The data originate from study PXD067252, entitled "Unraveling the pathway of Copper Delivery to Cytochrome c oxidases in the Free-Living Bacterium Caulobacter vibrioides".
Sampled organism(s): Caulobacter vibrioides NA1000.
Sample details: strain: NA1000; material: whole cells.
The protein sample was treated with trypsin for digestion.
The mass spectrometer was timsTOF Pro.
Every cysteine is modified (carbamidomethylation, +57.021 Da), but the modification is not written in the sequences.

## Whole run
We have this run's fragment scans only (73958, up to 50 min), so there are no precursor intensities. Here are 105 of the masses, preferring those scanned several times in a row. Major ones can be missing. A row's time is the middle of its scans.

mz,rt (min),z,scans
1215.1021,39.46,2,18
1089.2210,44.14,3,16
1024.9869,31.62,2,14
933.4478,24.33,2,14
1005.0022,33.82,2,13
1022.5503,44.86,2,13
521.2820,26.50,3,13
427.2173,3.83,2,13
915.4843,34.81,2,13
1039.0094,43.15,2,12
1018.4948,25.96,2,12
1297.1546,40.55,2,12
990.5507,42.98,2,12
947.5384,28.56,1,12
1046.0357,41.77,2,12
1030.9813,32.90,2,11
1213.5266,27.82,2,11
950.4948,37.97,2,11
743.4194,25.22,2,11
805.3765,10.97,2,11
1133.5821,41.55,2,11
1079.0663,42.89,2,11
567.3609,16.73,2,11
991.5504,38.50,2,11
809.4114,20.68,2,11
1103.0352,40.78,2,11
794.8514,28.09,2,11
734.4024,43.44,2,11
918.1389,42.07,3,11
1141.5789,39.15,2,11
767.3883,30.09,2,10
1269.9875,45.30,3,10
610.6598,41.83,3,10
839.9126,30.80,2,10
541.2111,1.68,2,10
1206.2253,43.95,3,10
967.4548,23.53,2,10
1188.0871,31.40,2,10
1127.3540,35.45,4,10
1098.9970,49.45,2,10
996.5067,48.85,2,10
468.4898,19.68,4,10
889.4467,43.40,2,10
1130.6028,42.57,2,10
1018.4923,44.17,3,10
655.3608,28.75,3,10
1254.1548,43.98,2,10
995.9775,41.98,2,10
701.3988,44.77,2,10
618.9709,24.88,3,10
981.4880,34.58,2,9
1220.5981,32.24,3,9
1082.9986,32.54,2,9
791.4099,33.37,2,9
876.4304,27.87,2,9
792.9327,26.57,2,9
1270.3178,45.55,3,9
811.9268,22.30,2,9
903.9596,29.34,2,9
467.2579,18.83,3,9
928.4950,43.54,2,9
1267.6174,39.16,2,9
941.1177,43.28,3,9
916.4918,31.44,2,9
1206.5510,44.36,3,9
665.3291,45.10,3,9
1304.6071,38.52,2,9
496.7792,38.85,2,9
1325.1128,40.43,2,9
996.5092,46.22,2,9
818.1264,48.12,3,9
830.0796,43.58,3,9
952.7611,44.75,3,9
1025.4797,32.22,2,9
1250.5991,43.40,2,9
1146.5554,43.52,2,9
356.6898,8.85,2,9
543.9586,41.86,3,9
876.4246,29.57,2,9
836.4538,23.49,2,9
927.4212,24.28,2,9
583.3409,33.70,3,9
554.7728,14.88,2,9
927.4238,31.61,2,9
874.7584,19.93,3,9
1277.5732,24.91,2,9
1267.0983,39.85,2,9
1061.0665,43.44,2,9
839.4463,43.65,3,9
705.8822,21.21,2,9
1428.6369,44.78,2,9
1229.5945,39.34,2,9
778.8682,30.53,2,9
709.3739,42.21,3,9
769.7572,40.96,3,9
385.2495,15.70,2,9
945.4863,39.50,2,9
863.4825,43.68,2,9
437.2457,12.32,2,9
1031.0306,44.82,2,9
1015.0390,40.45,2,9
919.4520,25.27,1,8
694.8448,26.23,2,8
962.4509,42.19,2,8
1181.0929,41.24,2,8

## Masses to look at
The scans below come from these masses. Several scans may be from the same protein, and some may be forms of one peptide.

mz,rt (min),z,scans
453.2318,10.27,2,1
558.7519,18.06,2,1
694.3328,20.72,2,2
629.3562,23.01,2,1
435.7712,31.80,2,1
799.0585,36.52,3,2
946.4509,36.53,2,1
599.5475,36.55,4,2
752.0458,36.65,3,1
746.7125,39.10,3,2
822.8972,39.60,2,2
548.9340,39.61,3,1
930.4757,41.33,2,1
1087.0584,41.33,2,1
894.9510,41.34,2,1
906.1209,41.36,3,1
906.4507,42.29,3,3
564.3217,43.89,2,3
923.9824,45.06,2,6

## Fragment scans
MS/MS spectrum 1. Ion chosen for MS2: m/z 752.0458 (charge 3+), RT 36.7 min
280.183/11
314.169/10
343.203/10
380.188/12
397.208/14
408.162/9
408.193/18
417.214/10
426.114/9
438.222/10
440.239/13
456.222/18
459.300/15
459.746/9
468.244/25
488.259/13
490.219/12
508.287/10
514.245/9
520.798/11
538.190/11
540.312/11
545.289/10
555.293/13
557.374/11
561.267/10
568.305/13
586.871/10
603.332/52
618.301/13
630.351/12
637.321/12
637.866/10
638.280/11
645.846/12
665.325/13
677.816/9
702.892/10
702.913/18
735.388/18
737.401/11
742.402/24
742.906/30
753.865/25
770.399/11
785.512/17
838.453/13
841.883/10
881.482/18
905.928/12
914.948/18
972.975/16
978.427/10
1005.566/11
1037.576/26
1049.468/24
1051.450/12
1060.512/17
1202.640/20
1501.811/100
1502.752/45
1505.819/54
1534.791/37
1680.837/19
Possible peptides: {"LAELM(ox)M(ox)EAGAPAGVLNVVHGDK": 0.90}
Protein: methylmalonate-semialdehyde dehydrogenase (CoA acylating) (CCNA_02357, A0A0H3CA89)
Interpreted peaks: 603.332 y12 2+ | 1037.576 y10 | 1049.468 b10 | 1680.837 y17 | 456.222 y4 | 881.482 y8 | 555.293 y5 | 630.351 y13-NH3 2+ | 905.928 y18-NH3 2+ | 637.321 y6-NH3 | 314.169 b3 | 978.427 b9 | 702.892 y15 2+ | 408.162 internal-LM(ox)M(ox)

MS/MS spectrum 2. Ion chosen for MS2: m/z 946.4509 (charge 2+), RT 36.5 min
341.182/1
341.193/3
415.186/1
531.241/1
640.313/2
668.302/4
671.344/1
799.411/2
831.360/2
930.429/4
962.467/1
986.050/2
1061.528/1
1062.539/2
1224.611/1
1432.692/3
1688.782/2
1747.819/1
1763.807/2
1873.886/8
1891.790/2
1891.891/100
Possible peptides: {"GSSDIAHYVYQTGTAHGK": 0.99}
Protein: methylmalonate-semialdehyde dehydrogenase (CoA acylating) (CCNA_02357, A0A0H3CA89)
Interpreted peaks: 1891.891 parent | 930.429 b9 | 668.302 b7 | 341.193 y3 | 1432.692 y13 | 799.411 y8 | 1688.782 b16 | 831.360 b8 | 531.241 b6 | 1061.528 y10 | 962.467 y9 | 671.344 y7 | 1224.611 y11 | 1747.819 y16

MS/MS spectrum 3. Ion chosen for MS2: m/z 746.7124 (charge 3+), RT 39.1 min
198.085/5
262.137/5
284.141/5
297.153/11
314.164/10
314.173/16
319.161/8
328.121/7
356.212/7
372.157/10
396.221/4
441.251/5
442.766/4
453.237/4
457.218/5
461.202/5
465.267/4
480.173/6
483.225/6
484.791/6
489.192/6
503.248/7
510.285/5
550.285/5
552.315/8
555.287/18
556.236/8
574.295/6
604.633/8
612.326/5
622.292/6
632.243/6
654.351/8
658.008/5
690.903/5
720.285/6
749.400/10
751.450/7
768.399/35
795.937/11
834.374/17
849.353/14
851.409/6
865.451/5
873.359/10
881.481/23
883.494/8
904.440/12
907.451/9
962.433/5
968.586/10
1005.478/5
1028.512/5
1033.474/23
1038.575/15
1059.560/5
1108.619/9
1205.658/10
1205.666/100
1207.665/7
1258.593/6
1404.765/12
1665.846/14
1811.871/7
Against scan 1, this peptide measures about 16.00 Da lighter. Shared peaks include scan 1's b3, y5 and y8. Moved by the same mass: scan 1's b9 to 962.433, b10 to 1033.474.
Possible peptides: {"LAELM(ox)MEAGAPAGVLNVVHGDK": 0.85, "LAELMM(ox)EAGAPAGVLNVVHGDK": 0.15}
Protein: methylmalonate-semialdehyde dehydrogenase (CoA acylating) (CCNA_02357, A0A0H3CA89)
Interpreted peaks, assuming the first: 1205.666 y12 | 768.399 y7 | 1033.474 b10 | 881.481 y8 | 555.287 y5 | 834.374 b7 | 314.173 b3 | 1665.846 b17-H2O | 1404.765 y15 | 1108.619 y11 | 319.161 y3 | 552.315 internal-PAGVLN | 654.351 y6 | 1811.871 y18 | 574.295 b5 | 1258.593 b13 | 1005.478 a10 | 441.251 y8 2+ | 962.433 b9 | 510.285 y10-H2O 2+ | 262.137 y2

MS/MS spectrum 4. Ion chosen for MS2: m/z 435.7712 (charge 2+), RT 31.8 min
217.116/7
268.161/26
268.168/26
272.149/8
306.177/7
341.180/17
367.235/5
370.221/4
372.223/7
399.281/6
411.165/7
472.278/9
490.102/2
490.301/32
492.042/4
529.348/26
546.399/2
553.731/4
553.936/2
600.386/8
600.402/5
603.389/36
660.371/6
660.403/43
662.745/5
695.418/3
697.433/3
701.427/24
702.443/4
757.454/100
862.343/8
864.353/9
Possible peptides: {"IPGITITR": 0.95}
Protein: TonB-dependent receptor (CCNA_02923, A0A0H3CDG0)
Interpreted peaks: 757.454 y7 | 660.403 y6 | 603.389 y5 | 490.301 y4 | 268.168 b3 | 472.278 y4-H2O | 372.223 y3-NH3 | 370.221 y7-H2O 2+

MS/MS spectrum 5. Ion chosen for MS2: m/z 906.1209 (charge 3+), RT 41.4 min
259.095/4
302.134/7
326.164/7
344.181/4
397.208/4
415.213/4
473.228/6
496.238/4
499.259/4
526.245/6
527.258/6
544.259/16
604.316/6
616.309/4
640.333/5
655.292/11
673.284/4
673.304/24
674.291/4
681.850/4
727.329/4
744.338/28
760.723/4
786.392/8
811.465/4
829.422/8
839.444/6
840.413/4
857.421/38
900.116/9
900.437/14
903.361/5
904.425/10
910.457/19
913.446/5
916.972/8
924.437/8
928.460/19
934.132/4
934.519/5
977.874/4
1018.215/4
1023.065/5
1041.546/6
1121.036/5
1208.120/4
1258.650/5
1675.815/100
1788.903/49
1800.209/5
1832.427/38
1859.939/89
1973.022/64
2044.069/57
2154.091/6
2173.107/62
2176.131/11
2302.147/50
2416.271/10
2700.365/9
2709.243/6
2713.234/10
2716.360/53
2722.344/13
Possible peptides: {"AETLEEAIALPSEHQYGNGVAIFTR": 0.90}
Protein: methylmalonate-semialdehyde dehydrogenase (CoA acylating) (CCNA_02357, A0A0H3CA89)
Interpreted peaks: 1675.815 y15 | 1859.939 y17 | 1973.022 y18 | 2173.107 y20 | 2044.069 y19 | 2716.360 parent | 2302.147 y21 | 1788.903 y16 | 857.421 b8 | 744.338 b7 | 673.304 b6 | 928.460 b9 | 910.457 b9-H2O | 544.259 b5 | 900.437 parent-NH3 3+ | 655.292 b6-H2O | 900.116 parent-H2O 3+ | 302.134 b3 | 526.245 b5-H2O | 604.316 y11-H2O 2+ | 1041.546 b10 | 934.519 y9 | 1258.650 y23 2+ | 344.181 internal-ETL | 397.208 b4-H2O | 1208.120 y22 2+ | 415.213 b4 | 681.850 y12 2+

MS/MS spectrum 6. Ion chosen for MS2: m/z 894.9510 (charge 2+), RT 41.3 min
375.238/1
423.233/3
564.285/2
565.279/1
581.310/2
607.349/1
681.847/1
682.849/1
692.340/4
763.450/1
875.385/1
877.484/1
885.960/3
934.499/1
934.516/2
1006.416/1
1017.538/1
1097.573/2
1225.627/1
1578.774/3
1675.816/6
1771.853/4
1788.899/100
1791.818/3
Relative to scan 5, this peptide measures about 927.45 Da lighter. Recurring here: scan 5's y9, y12 2+ and y15.
Possible peptides: {"LPSEHQYGNGVAIFTR": 0.99}
Protein: methylmalonate-semialdehyde dehydrogenase (CoA acylating) (CCNA_02357, A0A0H3CA89)
Interpreted peaks: 1788.899 parent | 1675.816 y15 | 692.340 b6 | 1578.774 y14 | 423.233 y3 | 885.960 parent-H2O 2+ | 1097.573 y10 | 564.285 b5 | 934.516 y9 | 763.450 y7 | 607.349 y5 | 877.484 y8 | 1225.627 y11 | 681.847 y12 2+

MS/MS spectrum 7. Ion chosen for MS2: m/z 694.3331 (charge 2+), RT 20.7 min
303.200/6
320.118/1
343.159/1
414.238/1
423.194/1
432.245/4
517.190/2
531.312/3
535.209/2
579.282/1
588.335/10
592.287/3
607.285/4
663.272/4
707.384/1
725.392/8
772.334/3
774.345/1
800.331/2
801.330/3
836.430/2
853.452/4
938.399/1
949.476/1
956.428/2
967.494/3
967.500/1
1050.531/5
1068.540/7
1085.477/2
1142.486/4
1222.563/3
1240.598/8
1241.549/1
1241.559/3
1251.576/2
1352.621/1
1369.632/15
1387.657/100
Possible peptides: {"FGDTNQHGVEGVK": 0.99}
Protein: methylmalonate-semialdehyde dehydrogenase (CoA acylating) (CCNA_02357, A0A0H3CA89)
Interpreted peaks: 1387.657 parent | 588.335 y6 | 1240.598 y12 | 725.392 y7 | 1068.540 y10 | 303.200 y3 | 1050.531 y10-H2O | 432.245 y4 | 853.452 y8 | 1142.486 b11 | 663.272 b6 | 592.287 y11 2+ | 531.312 y5 | 967.494 y9 | 1222.563 y12-H2O | 772.334 a7 | 1241.559 b12 | 836.430 y8-NH3 | 956.428 b9 | 1085.477 b10 | 800.331 b7 | 535.209 b5 | 707.384 y7-H2O | 938.399 b9-H2O | 414.238 y4-H2O | 949.476 y9-H2O | 320.118 b3 | 343.159 internal-GVEG

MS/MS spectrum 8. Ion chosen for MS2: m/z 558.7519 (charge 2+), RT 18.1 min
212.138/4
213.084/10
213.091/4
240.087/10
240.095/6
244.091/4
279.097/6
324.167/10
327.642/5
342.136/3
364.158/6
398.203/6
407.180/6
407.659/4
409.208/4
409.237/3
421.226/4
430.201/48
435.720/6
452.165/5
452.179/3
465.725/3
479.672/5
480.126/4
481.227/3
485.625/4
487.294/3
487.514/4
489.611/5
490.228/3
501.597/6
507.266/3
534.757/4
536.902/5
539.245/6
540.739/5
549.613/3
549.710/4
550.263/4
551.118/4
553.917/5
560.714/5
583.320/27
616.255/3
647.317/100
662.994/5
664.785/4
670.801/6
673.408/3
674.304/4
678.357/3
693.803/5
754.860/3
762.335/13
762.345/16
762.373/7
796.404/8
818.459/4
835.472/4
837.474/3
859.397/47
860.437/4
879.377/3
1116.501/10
Possible peptides: {"EGAPDPEVM(ox)R": 0.99}
Protein: Conserved transmembrane protein (CCNA_02680, A0A0H3C9N7)
Interpreted peaks: 647.317 y5 | 430.201 y7 2+ | 859.397 y7 | 583.320 y5-CH4SO | 762.345 y6 | 1116.501 parent | 324.167 y5 2+ | 398.203 y7-CH4SO 2+ | 240.095 b3-H2O | 421.226 y3 | 550.263 y4 | 452.179 b5-H2O | 465.725 y8 2+

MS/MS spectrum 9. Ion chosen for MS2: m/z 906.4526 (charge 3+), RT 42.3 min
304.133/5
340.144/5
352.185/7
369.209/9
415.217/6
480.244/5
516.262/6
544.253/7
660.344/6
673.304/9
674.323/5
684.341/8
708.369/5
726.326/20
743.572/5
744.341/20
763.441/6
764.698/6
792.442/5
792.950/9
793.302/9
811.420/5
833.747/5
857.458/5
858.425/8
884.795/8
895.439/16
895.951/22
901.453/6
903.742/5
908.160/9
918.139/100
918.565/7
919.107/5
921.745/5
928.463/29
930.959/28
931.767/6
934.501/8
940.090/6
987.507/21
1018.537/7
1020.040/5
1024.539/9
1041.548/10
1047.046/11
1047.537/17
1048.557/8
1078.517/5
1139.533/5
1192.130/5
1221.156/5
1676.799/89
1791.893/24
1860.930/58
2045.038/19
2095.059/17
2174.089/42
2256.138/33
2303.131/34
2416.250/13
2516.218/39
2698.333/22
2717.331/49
Against scan 5, the neutral mass is about 1.00 Da heavier. Recurring here: scan 5's b4, b5, b6, b7, b9, b10 and y9. Moved by the same mass: scan 5's y15 to 1676.799, y17 to 1860.930, y19 to 2045.038, y20 to 2174.089, y21 to 2303.131.
Possible peptides: {"AETLEEAIALPSEHQ(deam)YGNGVAIFTR": 0.50, "AETLEEAIALPSEHQYGN(deam)GVAIFTR": 0.35}
Protein: methylmalonate-semialdehyde dehydrogenase (CoA acylating) (CCNA_02357, A0A0H3CA89)
Interpreted peaks, assuming the first: 1676.799 y15 | 1860.930 y17 | 2717.331 parent | 2174.089 y20 | 2303.131 y21 | 928.463 b9 | 930.959 y17 2+ | 987.507 y18 2+ | 744.341 b7 | 726.326 b7-H2O | 2045.038 y19 | 895.439 y16 2+ | 2416.250 y22 | 1041.548 b10 | 673.304 b6 | 934.501 y9 | 544.253 b5 | 415.217 b4 | 763.441 y7 | 1139.533 b22-NH3 2+

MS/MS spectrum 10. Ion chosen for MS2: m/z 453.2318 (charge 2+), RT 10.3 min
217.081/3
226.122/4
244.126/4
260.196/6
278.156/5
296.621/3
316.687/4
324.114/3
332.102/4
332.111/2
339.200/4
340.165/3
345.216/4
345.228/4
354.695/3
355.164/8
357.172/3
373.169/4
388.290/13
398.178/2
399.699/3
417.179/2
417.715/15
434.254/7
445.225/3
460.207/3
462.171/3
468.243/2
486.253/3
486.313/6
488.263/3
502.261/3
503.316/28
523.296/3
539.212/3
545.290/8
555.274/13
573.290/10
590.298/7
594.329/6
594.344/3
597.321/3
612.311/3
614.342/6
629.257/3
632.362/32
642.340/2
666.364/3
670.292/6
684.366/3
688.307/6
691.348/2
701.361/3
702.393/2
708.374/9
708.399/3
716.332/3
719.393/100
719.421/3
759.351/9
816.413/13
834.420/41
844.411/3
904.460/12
Possible peptides: {"ADSEDKLK": 0.99}
Protein: Tetratricopeptide repeat family protein (CCNA_01396, A0A0H3C996)
Interpreted peaks: 719.393 y6 | 834.420 y7 | 632.362 y5 | 503.316 y4 | 417.715 y7 2+ | 816.413 y7-H2O | 388.290 y3 | 759.351 b7 | 355.164 internal-EDK-H2O | 260.196 y2 | 614.342 y5-H2O | 316.687 y5 2+ | 373.169 internal-EDK | 217.081 internal-SE | 460.207 internal-SEDK | 486.253 internal-EDKL | 332.111 internal-DSE

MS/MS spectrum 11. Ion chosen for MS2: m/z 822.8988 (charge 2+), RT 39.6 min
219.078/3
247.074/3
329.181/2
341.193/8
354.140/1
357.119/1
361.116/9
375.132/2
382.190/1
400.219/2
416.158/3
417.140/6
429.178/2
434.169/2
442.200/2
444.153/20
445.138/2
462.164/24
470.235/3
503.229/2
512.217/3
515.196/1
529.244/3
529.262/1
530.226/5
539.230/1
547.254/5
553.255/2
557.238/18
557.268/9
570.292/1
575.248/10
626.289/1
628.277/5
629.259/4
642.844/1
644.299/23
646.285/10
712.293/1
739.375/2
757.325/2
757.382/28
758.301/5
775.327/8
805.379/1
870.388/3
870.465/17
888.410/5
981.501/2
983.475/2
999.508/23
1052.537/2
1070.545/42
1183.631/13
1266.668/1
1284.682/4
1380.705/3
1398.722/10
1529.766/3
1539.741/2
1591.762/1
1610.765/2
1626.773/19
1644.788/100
Possible peptides: {"DMNTLAEILSSEHGK": 0.99}
Protein: methylmalonate-semialdehyde dehydrogenase (CoA acylating) (CCNA_02357, A0A0H3CA89)
Interpreted peaks: 1644.788 parent | 1070.545 y10 | 757.382 y7 | 462.164 b4 | 644.299 y6 | 999.508 y9 | 444.153 b4-H2O | 557.238 b5-H2O | 870.465 y8 | 1183.631 y11 | 1398.722 y13 | 575.248 b5 | 646.285 b6 | 361.116 b3 | 557.268 y5 | 341.193 y3 | 775.327 b7 | 758.301 b7-NH3 | 547.254 a5 | 888.410 b8 | 628.277 b6-H2O | 629.259 b6-NH3 | 1284.682 y12 | 1380.705 y13-H2O | 219.078 a2 | 247.074 b2 | 470.235 y4 | 1529.766 y14 | 983.475 b9-H2O | 1052.537 y10-H2O | 981.501 y9-H2O | 400.219 internal-NTLA | 434.169 a4 | 445.138 b4-NH3 | 739.375 y7-H2O | 329.181 internal-NTL | 626.289 y6-H2O | 642.844 y12 2+ | 1266.668 y12-H2O | 354.140 internal-SEH

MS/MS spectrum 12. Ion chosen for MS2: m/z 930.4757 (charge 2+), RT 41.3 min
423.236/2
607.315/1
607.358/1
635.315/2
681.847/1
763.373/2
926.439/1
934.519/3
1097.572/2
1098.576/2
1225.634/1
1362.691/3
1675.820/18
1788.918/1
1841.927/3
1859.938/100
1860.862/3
Compared with scan 6, this peptide measures about 71.05 Da heavier. Recurring here: scan 6's y3, y5, y9, y10, y11, y12 2+ and y15. Moved by the same mass: scan 6's b6 to 763.373 (b7 here).
Possible peptides: {"ALPSEHQYGNGVAIFTR": 0.99}
Protein: methylmalonate-semialdehyde dehydrogenase (CoA acylating) (CCNA_02357, A0A0H3CA89)
Interpreted peaks: 1859.938 parent | 1675.820 y15 | 1362.691 y12 | 934.519 y9 | 763.373 b7 | 423.236 y3 | 1098.576 y10 iso1 | 635.315 b6 | 1097.572 y10 | 926.439 b8 | 1788.918 y16 | 681.847 y12 2+ | 607.358 y5 | 1225.634 y11

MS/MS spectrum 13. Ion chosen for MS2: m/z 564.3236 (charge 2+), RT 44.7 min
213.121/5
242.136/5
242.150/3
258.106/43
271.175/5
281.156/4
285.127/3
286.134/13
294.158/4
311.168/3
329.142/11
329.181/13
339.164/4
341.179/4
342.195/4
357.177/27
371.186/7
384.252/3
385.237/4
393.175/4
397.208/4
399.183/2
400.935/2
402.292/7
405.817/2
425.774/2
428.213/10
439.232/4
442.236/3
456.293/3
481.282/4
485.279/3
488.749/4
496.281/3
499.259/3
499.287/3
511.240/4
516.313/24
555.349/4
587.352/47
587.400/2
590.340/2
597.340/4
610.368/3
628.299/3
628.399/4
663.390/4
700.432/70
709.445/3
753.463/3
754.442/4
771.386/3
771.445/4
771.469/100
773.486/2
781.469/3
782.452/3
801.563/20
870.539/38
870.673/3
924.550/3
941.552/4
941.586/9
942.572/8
Possible peptides: {"DAAVALADLLR": 0.99}
Protein: Tetratricopeptide repeat family protein (CCNA_01396, A0A0H3C996)
Interpreted peaks: 771.469 y7 | 700.432 y6 | 587.352 y5 | 258.106 b3 | 870.539 y8 | 357.177 b4 | 516.313 y4 | 329.181 a4 | 428.213 b5 | 941.586 y9 | 271.175 y2-NH3 | 339.164 b4-H2O | 754.442 y7-NH3 | 924.550 y9-NH3 | 242.150 internal-AAV | 753.463 y7-H2O | 499.287 y4-NH3

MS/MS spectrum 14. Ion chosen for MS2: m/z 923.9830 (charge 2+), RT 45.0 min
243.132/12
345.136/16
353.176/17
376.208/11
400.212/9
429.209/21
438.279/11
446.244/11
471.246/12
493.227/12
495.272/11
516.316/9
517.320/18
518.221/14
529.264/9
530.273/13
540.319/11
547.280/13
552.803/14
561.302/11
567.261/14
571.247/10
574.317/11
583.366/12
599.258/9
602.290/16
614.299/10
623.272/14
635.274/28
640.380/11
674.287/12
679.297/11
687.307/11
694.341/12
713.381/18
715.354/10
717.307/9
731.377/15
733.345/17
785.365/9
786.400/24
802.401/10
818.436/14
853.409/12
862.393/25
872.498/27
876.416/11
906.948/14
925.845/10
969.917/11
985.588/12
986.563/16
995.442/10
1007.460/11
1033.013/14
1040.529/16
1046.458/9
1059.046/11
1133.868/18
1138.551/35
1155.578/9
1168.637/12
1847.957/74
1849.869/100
Possible peptides: {"VQFATDAELDAAVQVAAK": 0.90}
Protein: methylmalonate-semialdehyde dehydrogenase (CoA acylating) (CCNA_02357, A0A0H3CA89)
Interpreted peaks: 872.498 y9 | 862.393 b8 | 429.209 b4-NH3 | 733.345 b7 | 547.280 b5 | 1168.637 y12-NH3 | 446.244 b4 | 715.354 b7-H2O | 516.316 y5

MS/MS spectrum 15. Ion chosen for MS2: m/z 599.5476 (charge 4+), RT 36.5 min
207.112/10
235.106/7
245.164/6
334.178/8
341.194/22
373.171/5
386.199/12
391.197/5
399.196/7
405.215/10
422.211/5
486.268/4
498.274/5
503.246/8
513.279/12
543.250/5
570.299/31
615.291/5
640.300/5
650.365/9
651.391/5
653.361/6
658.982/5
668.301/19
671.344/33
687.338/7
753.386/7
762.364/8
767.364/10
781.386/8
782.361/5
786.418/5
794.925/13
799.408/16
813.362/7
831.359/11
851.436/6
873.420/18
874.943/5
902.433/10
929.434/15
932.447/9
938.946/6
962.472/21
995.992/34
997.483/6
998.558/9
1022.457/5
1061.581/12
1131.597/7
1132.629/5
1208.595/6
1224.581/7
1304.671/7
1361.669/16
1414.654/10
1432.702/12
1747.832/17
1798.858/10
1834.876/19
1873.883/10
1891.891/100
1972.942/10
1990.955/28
Against scan 2, this peptide measures about 503.27 Da heavier. Recurring here: scan 2's y3, y7, y8, y9, y13 and y16.
Possible peptides: {"AVSFVGSSDIAHYVYQTGTAHGK": 0.99}
Protein: methylmalonate-semialdehyde dehydrogenase (CoA acylating) (CCNA_02357, A0A0H3CA89)
Interpreted peaks: 1891.891 y18 | 995.992 y19 2+ | 671.344 y7 | 570.299 y6 | 1990.955 y19 | 341.194 y3 | 962.472 y9 | 1834.876 y17 | 1747.832 y16 | 799.408 y8 | 1361.669 y12 | 513.279 y5 | 1432.702 y13 | 405.215 b4 | 1972.942 y19-H2O | 1873.883 y18-H2O | 207.112 internal-SF-CO | 781.386 y8-H2O | 334.178 internal-VSF | 235.106 internal-SF | 1224.581 y11 | 391.197 y8-H2O 2+ | 486.268 b5-H2O

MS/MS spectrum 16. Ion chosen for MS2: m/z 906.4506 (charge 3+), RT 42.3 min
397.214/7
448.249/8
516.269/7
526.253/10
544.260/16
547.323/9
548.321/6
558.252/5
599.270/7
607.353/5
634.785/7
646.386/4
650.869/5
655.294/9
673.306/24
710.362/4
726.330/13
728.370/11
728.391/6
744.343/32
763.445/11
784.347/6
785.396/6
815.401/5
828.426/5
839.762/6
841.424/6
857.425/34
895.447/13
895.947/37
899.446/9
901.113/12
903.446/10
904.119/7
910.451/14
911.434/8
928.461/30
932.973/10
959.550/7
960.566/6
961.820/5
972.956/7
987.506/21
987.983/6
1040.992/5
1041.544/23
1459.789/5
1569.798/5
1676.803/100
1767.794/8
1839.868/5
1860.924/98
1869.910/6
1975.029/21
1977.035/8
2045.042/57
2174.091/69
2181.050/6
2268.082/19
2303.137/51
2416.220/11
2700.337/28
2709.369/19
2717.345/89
Relative to scan 5, the neutral mass is about 0.99 Da heavier. The peaks in common include scan 5's b5, b6, b7, b8, b9 and b10. Shifted by that mass: that scan's y15 to 1676.803, y17 to 1860.924, y19 to 2045.042, y20 to 2174.091, y21 to 2303.137.
Possible peptides: {"AETLEEAIALPSEHQYGN(deam)GVAIFTR": 0.75, "AETLEEAIALPSEHQ(deam)YGNGVAIFTR": 0.10}
Protein: methylmalonate-semialdehyde dehydrogenase (CoA acylating) (CCNA_02357, A0A0H3CA89)
Interpreted peaks, assuming the first: 1676.803 y15 | 1860.924 y17 | 2717.345 parent | 2174.091 y20 | 2045.042 y19 | 2303.137 y21 | 857.425 b8 | 744.343 b7 | 928.461 b9 | 673.306 b6 | 1041.544 b10 | 987.506 y18 2+ | 544.260 b5 | 910.451 b9-H2O | 895.447 y16 2+ | 726.330 b7-H2O | 763.445 y7 | 2416.220 y22 | 526.253 b5-H2O | 655.294 b6-H2O | 911.434 b17-H2O 2+ | 516.269 a5 | 839.762 y23 3+ | 1839.868 b17 | 607.353 y5

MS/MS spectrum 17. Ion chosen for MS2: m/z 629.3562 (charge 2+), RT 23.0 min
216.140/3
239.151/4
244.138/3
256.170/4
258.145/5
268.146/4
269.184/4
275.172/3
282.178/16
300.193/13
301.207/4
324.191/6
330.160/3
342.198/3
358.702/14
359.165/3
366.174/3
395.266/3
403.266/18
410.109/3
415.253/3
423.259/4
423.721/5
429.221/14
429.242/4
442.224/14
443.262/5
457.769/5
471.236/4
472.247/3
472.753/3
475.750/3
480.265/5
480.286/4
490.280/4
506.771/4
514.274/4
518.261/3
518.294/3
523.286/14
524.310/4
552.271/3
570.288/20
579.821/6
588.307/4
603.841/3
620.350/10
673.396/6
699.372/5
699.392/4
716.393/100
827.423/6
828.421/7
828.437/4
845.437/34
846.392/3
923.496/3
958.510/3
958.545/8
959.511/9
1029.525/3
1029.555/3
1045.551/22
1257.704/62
Possible peptides: {"VLSLEPTDKQK": 0.99}
Protein: Tetratricopeptide repeat family protein (CCNA_01396, A0A0H3C996)
Interpreted peaks: 716.393 y6 | 1257.704 parent | 845.437 y7 | 1045.551 y9 | 570.288 internal-PTDKQ | 403.266 y3 | 282.178 b3-H2O | 358.702 y6 2+ | 523.286 y9 2+ | 300.193 b3 | 620.350 parent-H2O 2+ | 828.421 y7-NH3 | 579.821 y10 2+ | 827.423 y7-H2O | 258.145 y2-NH3 | 699.372 y6-NH3 | 514.274 y9-H2O 2+ | 524.310 b5-H2O | 275.172 y2 | 958.510 y8 | 518.294 y4 | 395.266 b4-H2O

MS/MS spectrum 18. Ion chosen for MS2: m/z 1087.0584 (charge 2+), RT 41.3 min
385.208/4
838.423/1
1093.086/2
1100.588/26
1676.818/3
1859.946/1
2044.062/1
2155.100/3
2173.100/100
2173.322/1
Possible peptides: {"EAIALPSEHQYGNGVAIFTR": 0.60}
Protein: methylmalonate-semialdehyde dehydrogenase (CoA acylating) (CCNA_02357, A0A0H3CA89), if the peptide is right
Interpreted peaks: 2173.100 parent | 385.208 b4 | 838.423 y15 2+ | 2044.062 y19 | 1859.946 y17

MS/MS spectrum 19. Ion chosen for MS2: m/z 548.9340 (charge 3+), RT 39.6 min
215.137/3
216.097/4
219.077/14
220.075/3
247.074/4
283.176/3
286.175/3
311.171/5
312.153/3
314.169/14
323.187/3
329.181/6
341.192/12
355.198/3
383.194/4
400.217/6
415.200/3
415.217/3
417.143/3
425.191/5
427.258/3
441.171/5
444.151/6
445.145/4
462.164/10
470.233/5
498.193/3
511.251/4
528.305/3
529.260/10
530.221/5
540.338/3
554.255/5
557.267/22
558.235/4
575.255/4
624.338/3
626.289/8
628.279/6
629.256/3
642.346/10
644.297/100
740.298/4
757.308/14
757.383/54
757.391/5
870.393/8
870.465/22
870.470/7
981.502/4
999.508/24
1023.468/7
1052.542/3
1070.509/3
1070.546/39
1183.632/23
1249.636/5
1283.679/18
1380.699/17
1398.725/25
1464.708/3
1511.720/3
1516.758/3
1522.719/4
Same neutral mass as scan 11, in a different charge state and at about the same time. The peaks in common include scan 11's y5, y6, y7, y8, y9, y10, y11 and y13.
Possible peptides: {"DMNTLAEILSSEHGK": 0.99}
Protein: methylmalonate-semialdehyde dehydrogenase (CoA acylating) (CCNA_02357, A0A0H3CA89)
Interpreted peaks: 644.297 y6 | 757.383 y7 | 1070.546 y10 | 1398.725 y13 | 999.508 y9 | 1183.632 y11 | 557.267 y5 | 1380.699 y13-H2O | 219.077 a2 | 314.169 internal-LAE | 341.192 y3 | 462.164 b4 | 626.289 y6-H2O | 870.393 b8-H2O | 870.470 y8 | 400.217 internal-NTLA | 329.181 internal-NTL | 444.151 b4-H2O | 628.279 b6-H2O | 311.171 internal-NTL-H2O | 470.233 y4 | 441.171 internal-SSEH | 981.502 y9-H2O | 247.074 b2 | 216.097 internal-NT | 1070.509 b10-H2O | 415.217 internal-TLAE | 1052.542 y10-H2O | 286.175 internal-TLA | 629.256 b6-NH3 | 215.137 internal-TL

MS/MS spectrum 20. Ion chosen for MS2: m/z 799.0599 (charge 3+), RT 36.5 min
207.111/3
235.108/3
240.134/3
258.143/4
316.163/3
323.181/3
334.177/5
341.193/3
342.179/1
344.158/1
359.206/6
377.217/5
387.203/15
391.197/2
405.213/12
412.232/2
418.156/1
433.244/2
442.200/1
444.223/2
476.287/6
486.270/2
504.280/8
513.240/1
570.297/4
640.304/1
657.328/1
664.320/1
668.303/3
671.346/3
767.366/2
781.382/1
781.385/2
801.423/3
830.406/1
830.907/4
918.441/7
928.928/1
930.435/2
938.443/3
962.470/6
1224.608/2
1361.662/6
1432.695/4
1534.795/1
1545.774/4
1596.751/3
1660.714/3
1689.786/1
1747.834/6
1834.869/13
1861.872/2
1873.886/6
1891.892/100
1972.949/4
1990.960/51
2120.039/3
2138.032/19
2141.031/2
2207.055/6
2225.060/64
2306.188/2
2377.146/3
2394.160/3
The same neutral mass as scan 15, at another charge and at about the same time. Shared peaks include scan 15's y9, y11, y12, y13, y16, y17, y18 and y19.
Possible peptides: {"AVSFVGSSDIAHYVYQTGTAHGK": 0.99}
Protein: methylmalonate-semialdehyde dehydrogenase (CoA acylating) (CCNA_02357, A0A0H3CA89)
Interpreted peaks: 1891.892 y18 | 2225.060 y21 | 1990.960 y19 | 2138.032 y20 | 387.203 b4-H2O | 1834.869 y17 | 405.213 b4 | 504.280 b5 | 962.470 y9 | 476.287 a5 | 1873.886 y18-H2O | 1747.834 y16 | 1361.662 y12 | 2207.055 y21-H2O | 334.177 internal-VSF | 377.217 a4 | 830.907 y15 2+ | 1972.949 y19-H2O | 1545.774 y14 | 1432.695 y13 | 258.143 b3 | 570.297 y6 | 2120.039 y20-H2O | 341.193 y3 | 671.346 y7 | 1596.751 b15 | 316.163 internal-VSF-H2O | 235.108 internal-SF | 240.134 b3-H2O | 323.181 y3-H2O | 207.111 internal-SF-CO | 486.270 b5-H2O | 1224.608 y11 | 412.232 y4 | 433.244 internal-VSFV | 781.385 y8-H2O | 391.197 y8-H2O 2+

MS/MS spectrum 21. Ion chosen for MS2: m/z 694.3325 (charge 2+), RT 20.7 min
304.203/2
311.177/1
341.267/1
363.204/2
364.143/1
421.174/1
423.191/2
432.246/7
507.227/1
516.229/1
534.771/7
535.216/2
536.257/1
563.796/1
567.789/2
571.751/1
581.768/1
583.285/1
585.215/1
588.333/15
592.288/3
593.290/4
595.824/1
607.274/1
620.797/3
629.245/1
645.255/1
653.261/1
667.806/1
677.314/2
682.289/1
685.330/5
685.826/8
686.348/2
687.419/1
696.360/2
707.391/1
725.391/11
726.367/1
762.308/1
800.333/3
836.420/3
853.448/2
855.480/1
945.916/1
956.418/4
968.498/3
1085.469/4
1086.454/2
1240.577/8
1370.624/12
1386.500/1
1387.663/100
The same precursor as scan 7 and at about the same time. The peaks in common include scan 7's b9, b10, y4, y6, y7, y8, y11 2+ and y12.
Possible peptides: {"FGDTNQHGVEGVK": 0.99}
Protein: methylmalonate-semialdehyde dehydrogenase (CoA acylating) (CCNA_02357, A0A0H3CA89)
Interpreted peaks: 1387.663 parent | 588.333 y6 | 725.391 y7 | 1240.577 y12 | 685.826 parent-NH3 2+ | 432.246 y4 | 534.771 y10 2+ | 685.330 parent-H2O 2+ | 956.418 b9 | 1085.469 b10 | 592.288 y11 2+ | 620.797 y12 2+ | 800.333 b7 | 836.420 y8-NH3 | 853.448 y8 | 535.216 b5 | 363.204 y7 2+ | 421.174 b4 | 571.751 b11 2+ | 645.255 b6-H2O | 707.391 y7-H2O | 583.285 y11-H2O 2+

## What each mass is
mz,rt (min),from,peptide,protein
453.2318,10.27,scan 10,ADSEDKLK,Tetratricopeptide repeat family protein (A0A0H3C996)
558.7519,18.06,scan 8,EGAPDPEVM(ox)R,Conserved transmembrane protein (A0A0H3C9N7)
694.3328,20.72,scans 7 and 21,FGDTNQHGVEGVK,methylmalonate-semialdehyde dehydrogenase (CoA acylating) (A0A0H3CA89)
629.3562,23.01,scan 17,VLSLEPTDKQK,Tetratricopeptide repeat family protein (A0A0H3C996)
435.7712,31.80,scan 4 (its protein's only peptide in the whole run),IPGITITR,TonB-dependent receptor (A0A0H3CDG0) (rests on one peptide)
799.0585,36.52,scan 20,AVSFVGSSDIAHYVYQTGTAHGK,methylmalonate-semialdehyde dehydrogenase (CoA acylating) (A0A0H3CA89)
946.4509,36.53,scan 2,GSSDIAHYVYQTGTAHGK,methylmalonate-semialdehyde dehydrogenase (CoA acylating) (A0A0H3CA89)
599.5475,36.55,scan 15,AVSFVGSSDIAHYVYQTGTAHGK,methylmalonate-semialdehyde dehydrogenase (CoA acylating) (A0A0H3CA89)
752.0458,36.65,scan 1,LAELM(ox)M(ox)EAGAPAGVLNVVHGDK,methylmalonate-semialdehyde dehydrogenase (CoA acylating) (A0A0H3CA89)
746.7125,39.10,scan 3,LAELM(ox)MEAGAPAGVLNVVHGDK (site uncertain),methylmalonate-semialdehyde dehydrogenase (CoA acylating) (A0A0H3CA89)
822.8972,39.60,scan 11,DMNTLAEILSSEHGK,methylmalonate-semialdehyde dehydrogenase (CoA acylating) (A0A0H3CA89)
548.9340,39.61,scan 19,DMNTLAEILSSEHGK,methylmalonate-semialdehyde dehydrogenase (CoA acylating) (A0A0H3CA89)
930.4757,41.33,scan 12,ALPSEHQYGNGVAIFTR,methylmalonate-semialdehyde dehydrogenase (CoA acylating) (A0A0H3CA89)
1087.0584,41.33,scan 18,EAIALPSEHQYGNGVAIFTR (uncertain),"methylmalonate-semialdehyde dehydrogenase (CoA acylating) (A0A0H3CA89), if the peptide is right"
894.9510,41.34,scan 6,LPSEHQYGNGVAIFTR,methylmalonate-semialdehyde dehydrogenase (CoA acylating) (A0A0H3CA89)
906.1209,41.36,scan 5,AETLEEAIALPSEHQYGNGVAIFTR,methylmalonate-semialdehyde dehydrogenase (CoA acylating) (A0A0H3CA89)
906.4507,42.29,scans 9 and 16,AETLEEAIALPSEHQYGN(deam)GVAIFTR (site uncertain),methylmalonate-semialdehyde dehydrogenase (CoA acylating) (A0A0H3CA89)
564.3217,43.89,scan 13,DAAVALADLLR,Tetratricopeptide repeat family protein (A0A0H3C996)
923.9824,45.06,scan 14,VQFATDAELDAAVQVAAK,methylmalonate-semialdehyde dehydrogenase (CoA acylating) (A0A0H3CA89)

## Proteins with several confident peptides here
- Scans 1, 2, 3, 5, 6, 7, 9, 11, 12, 14, 15, 16, 19, 20 and 21: 9 peptides of methylmalonate-semialdehyde dehydrogenase (CoA acylating) (CCNA_02357, A0A0H3CA89). These scans cover residues 35-52, 79-93, 185-206, 220-242, 394-418 and 458-470 of its 498 residues. Scan 18 may belong here too.
- Scans 10, 13 and 17: 3 peptides of Tetratricopeptide repeat family protein (CCNA_01396, A0A0H3C996). These scans cover residues 377-387 and 541-559 of its 576 residues.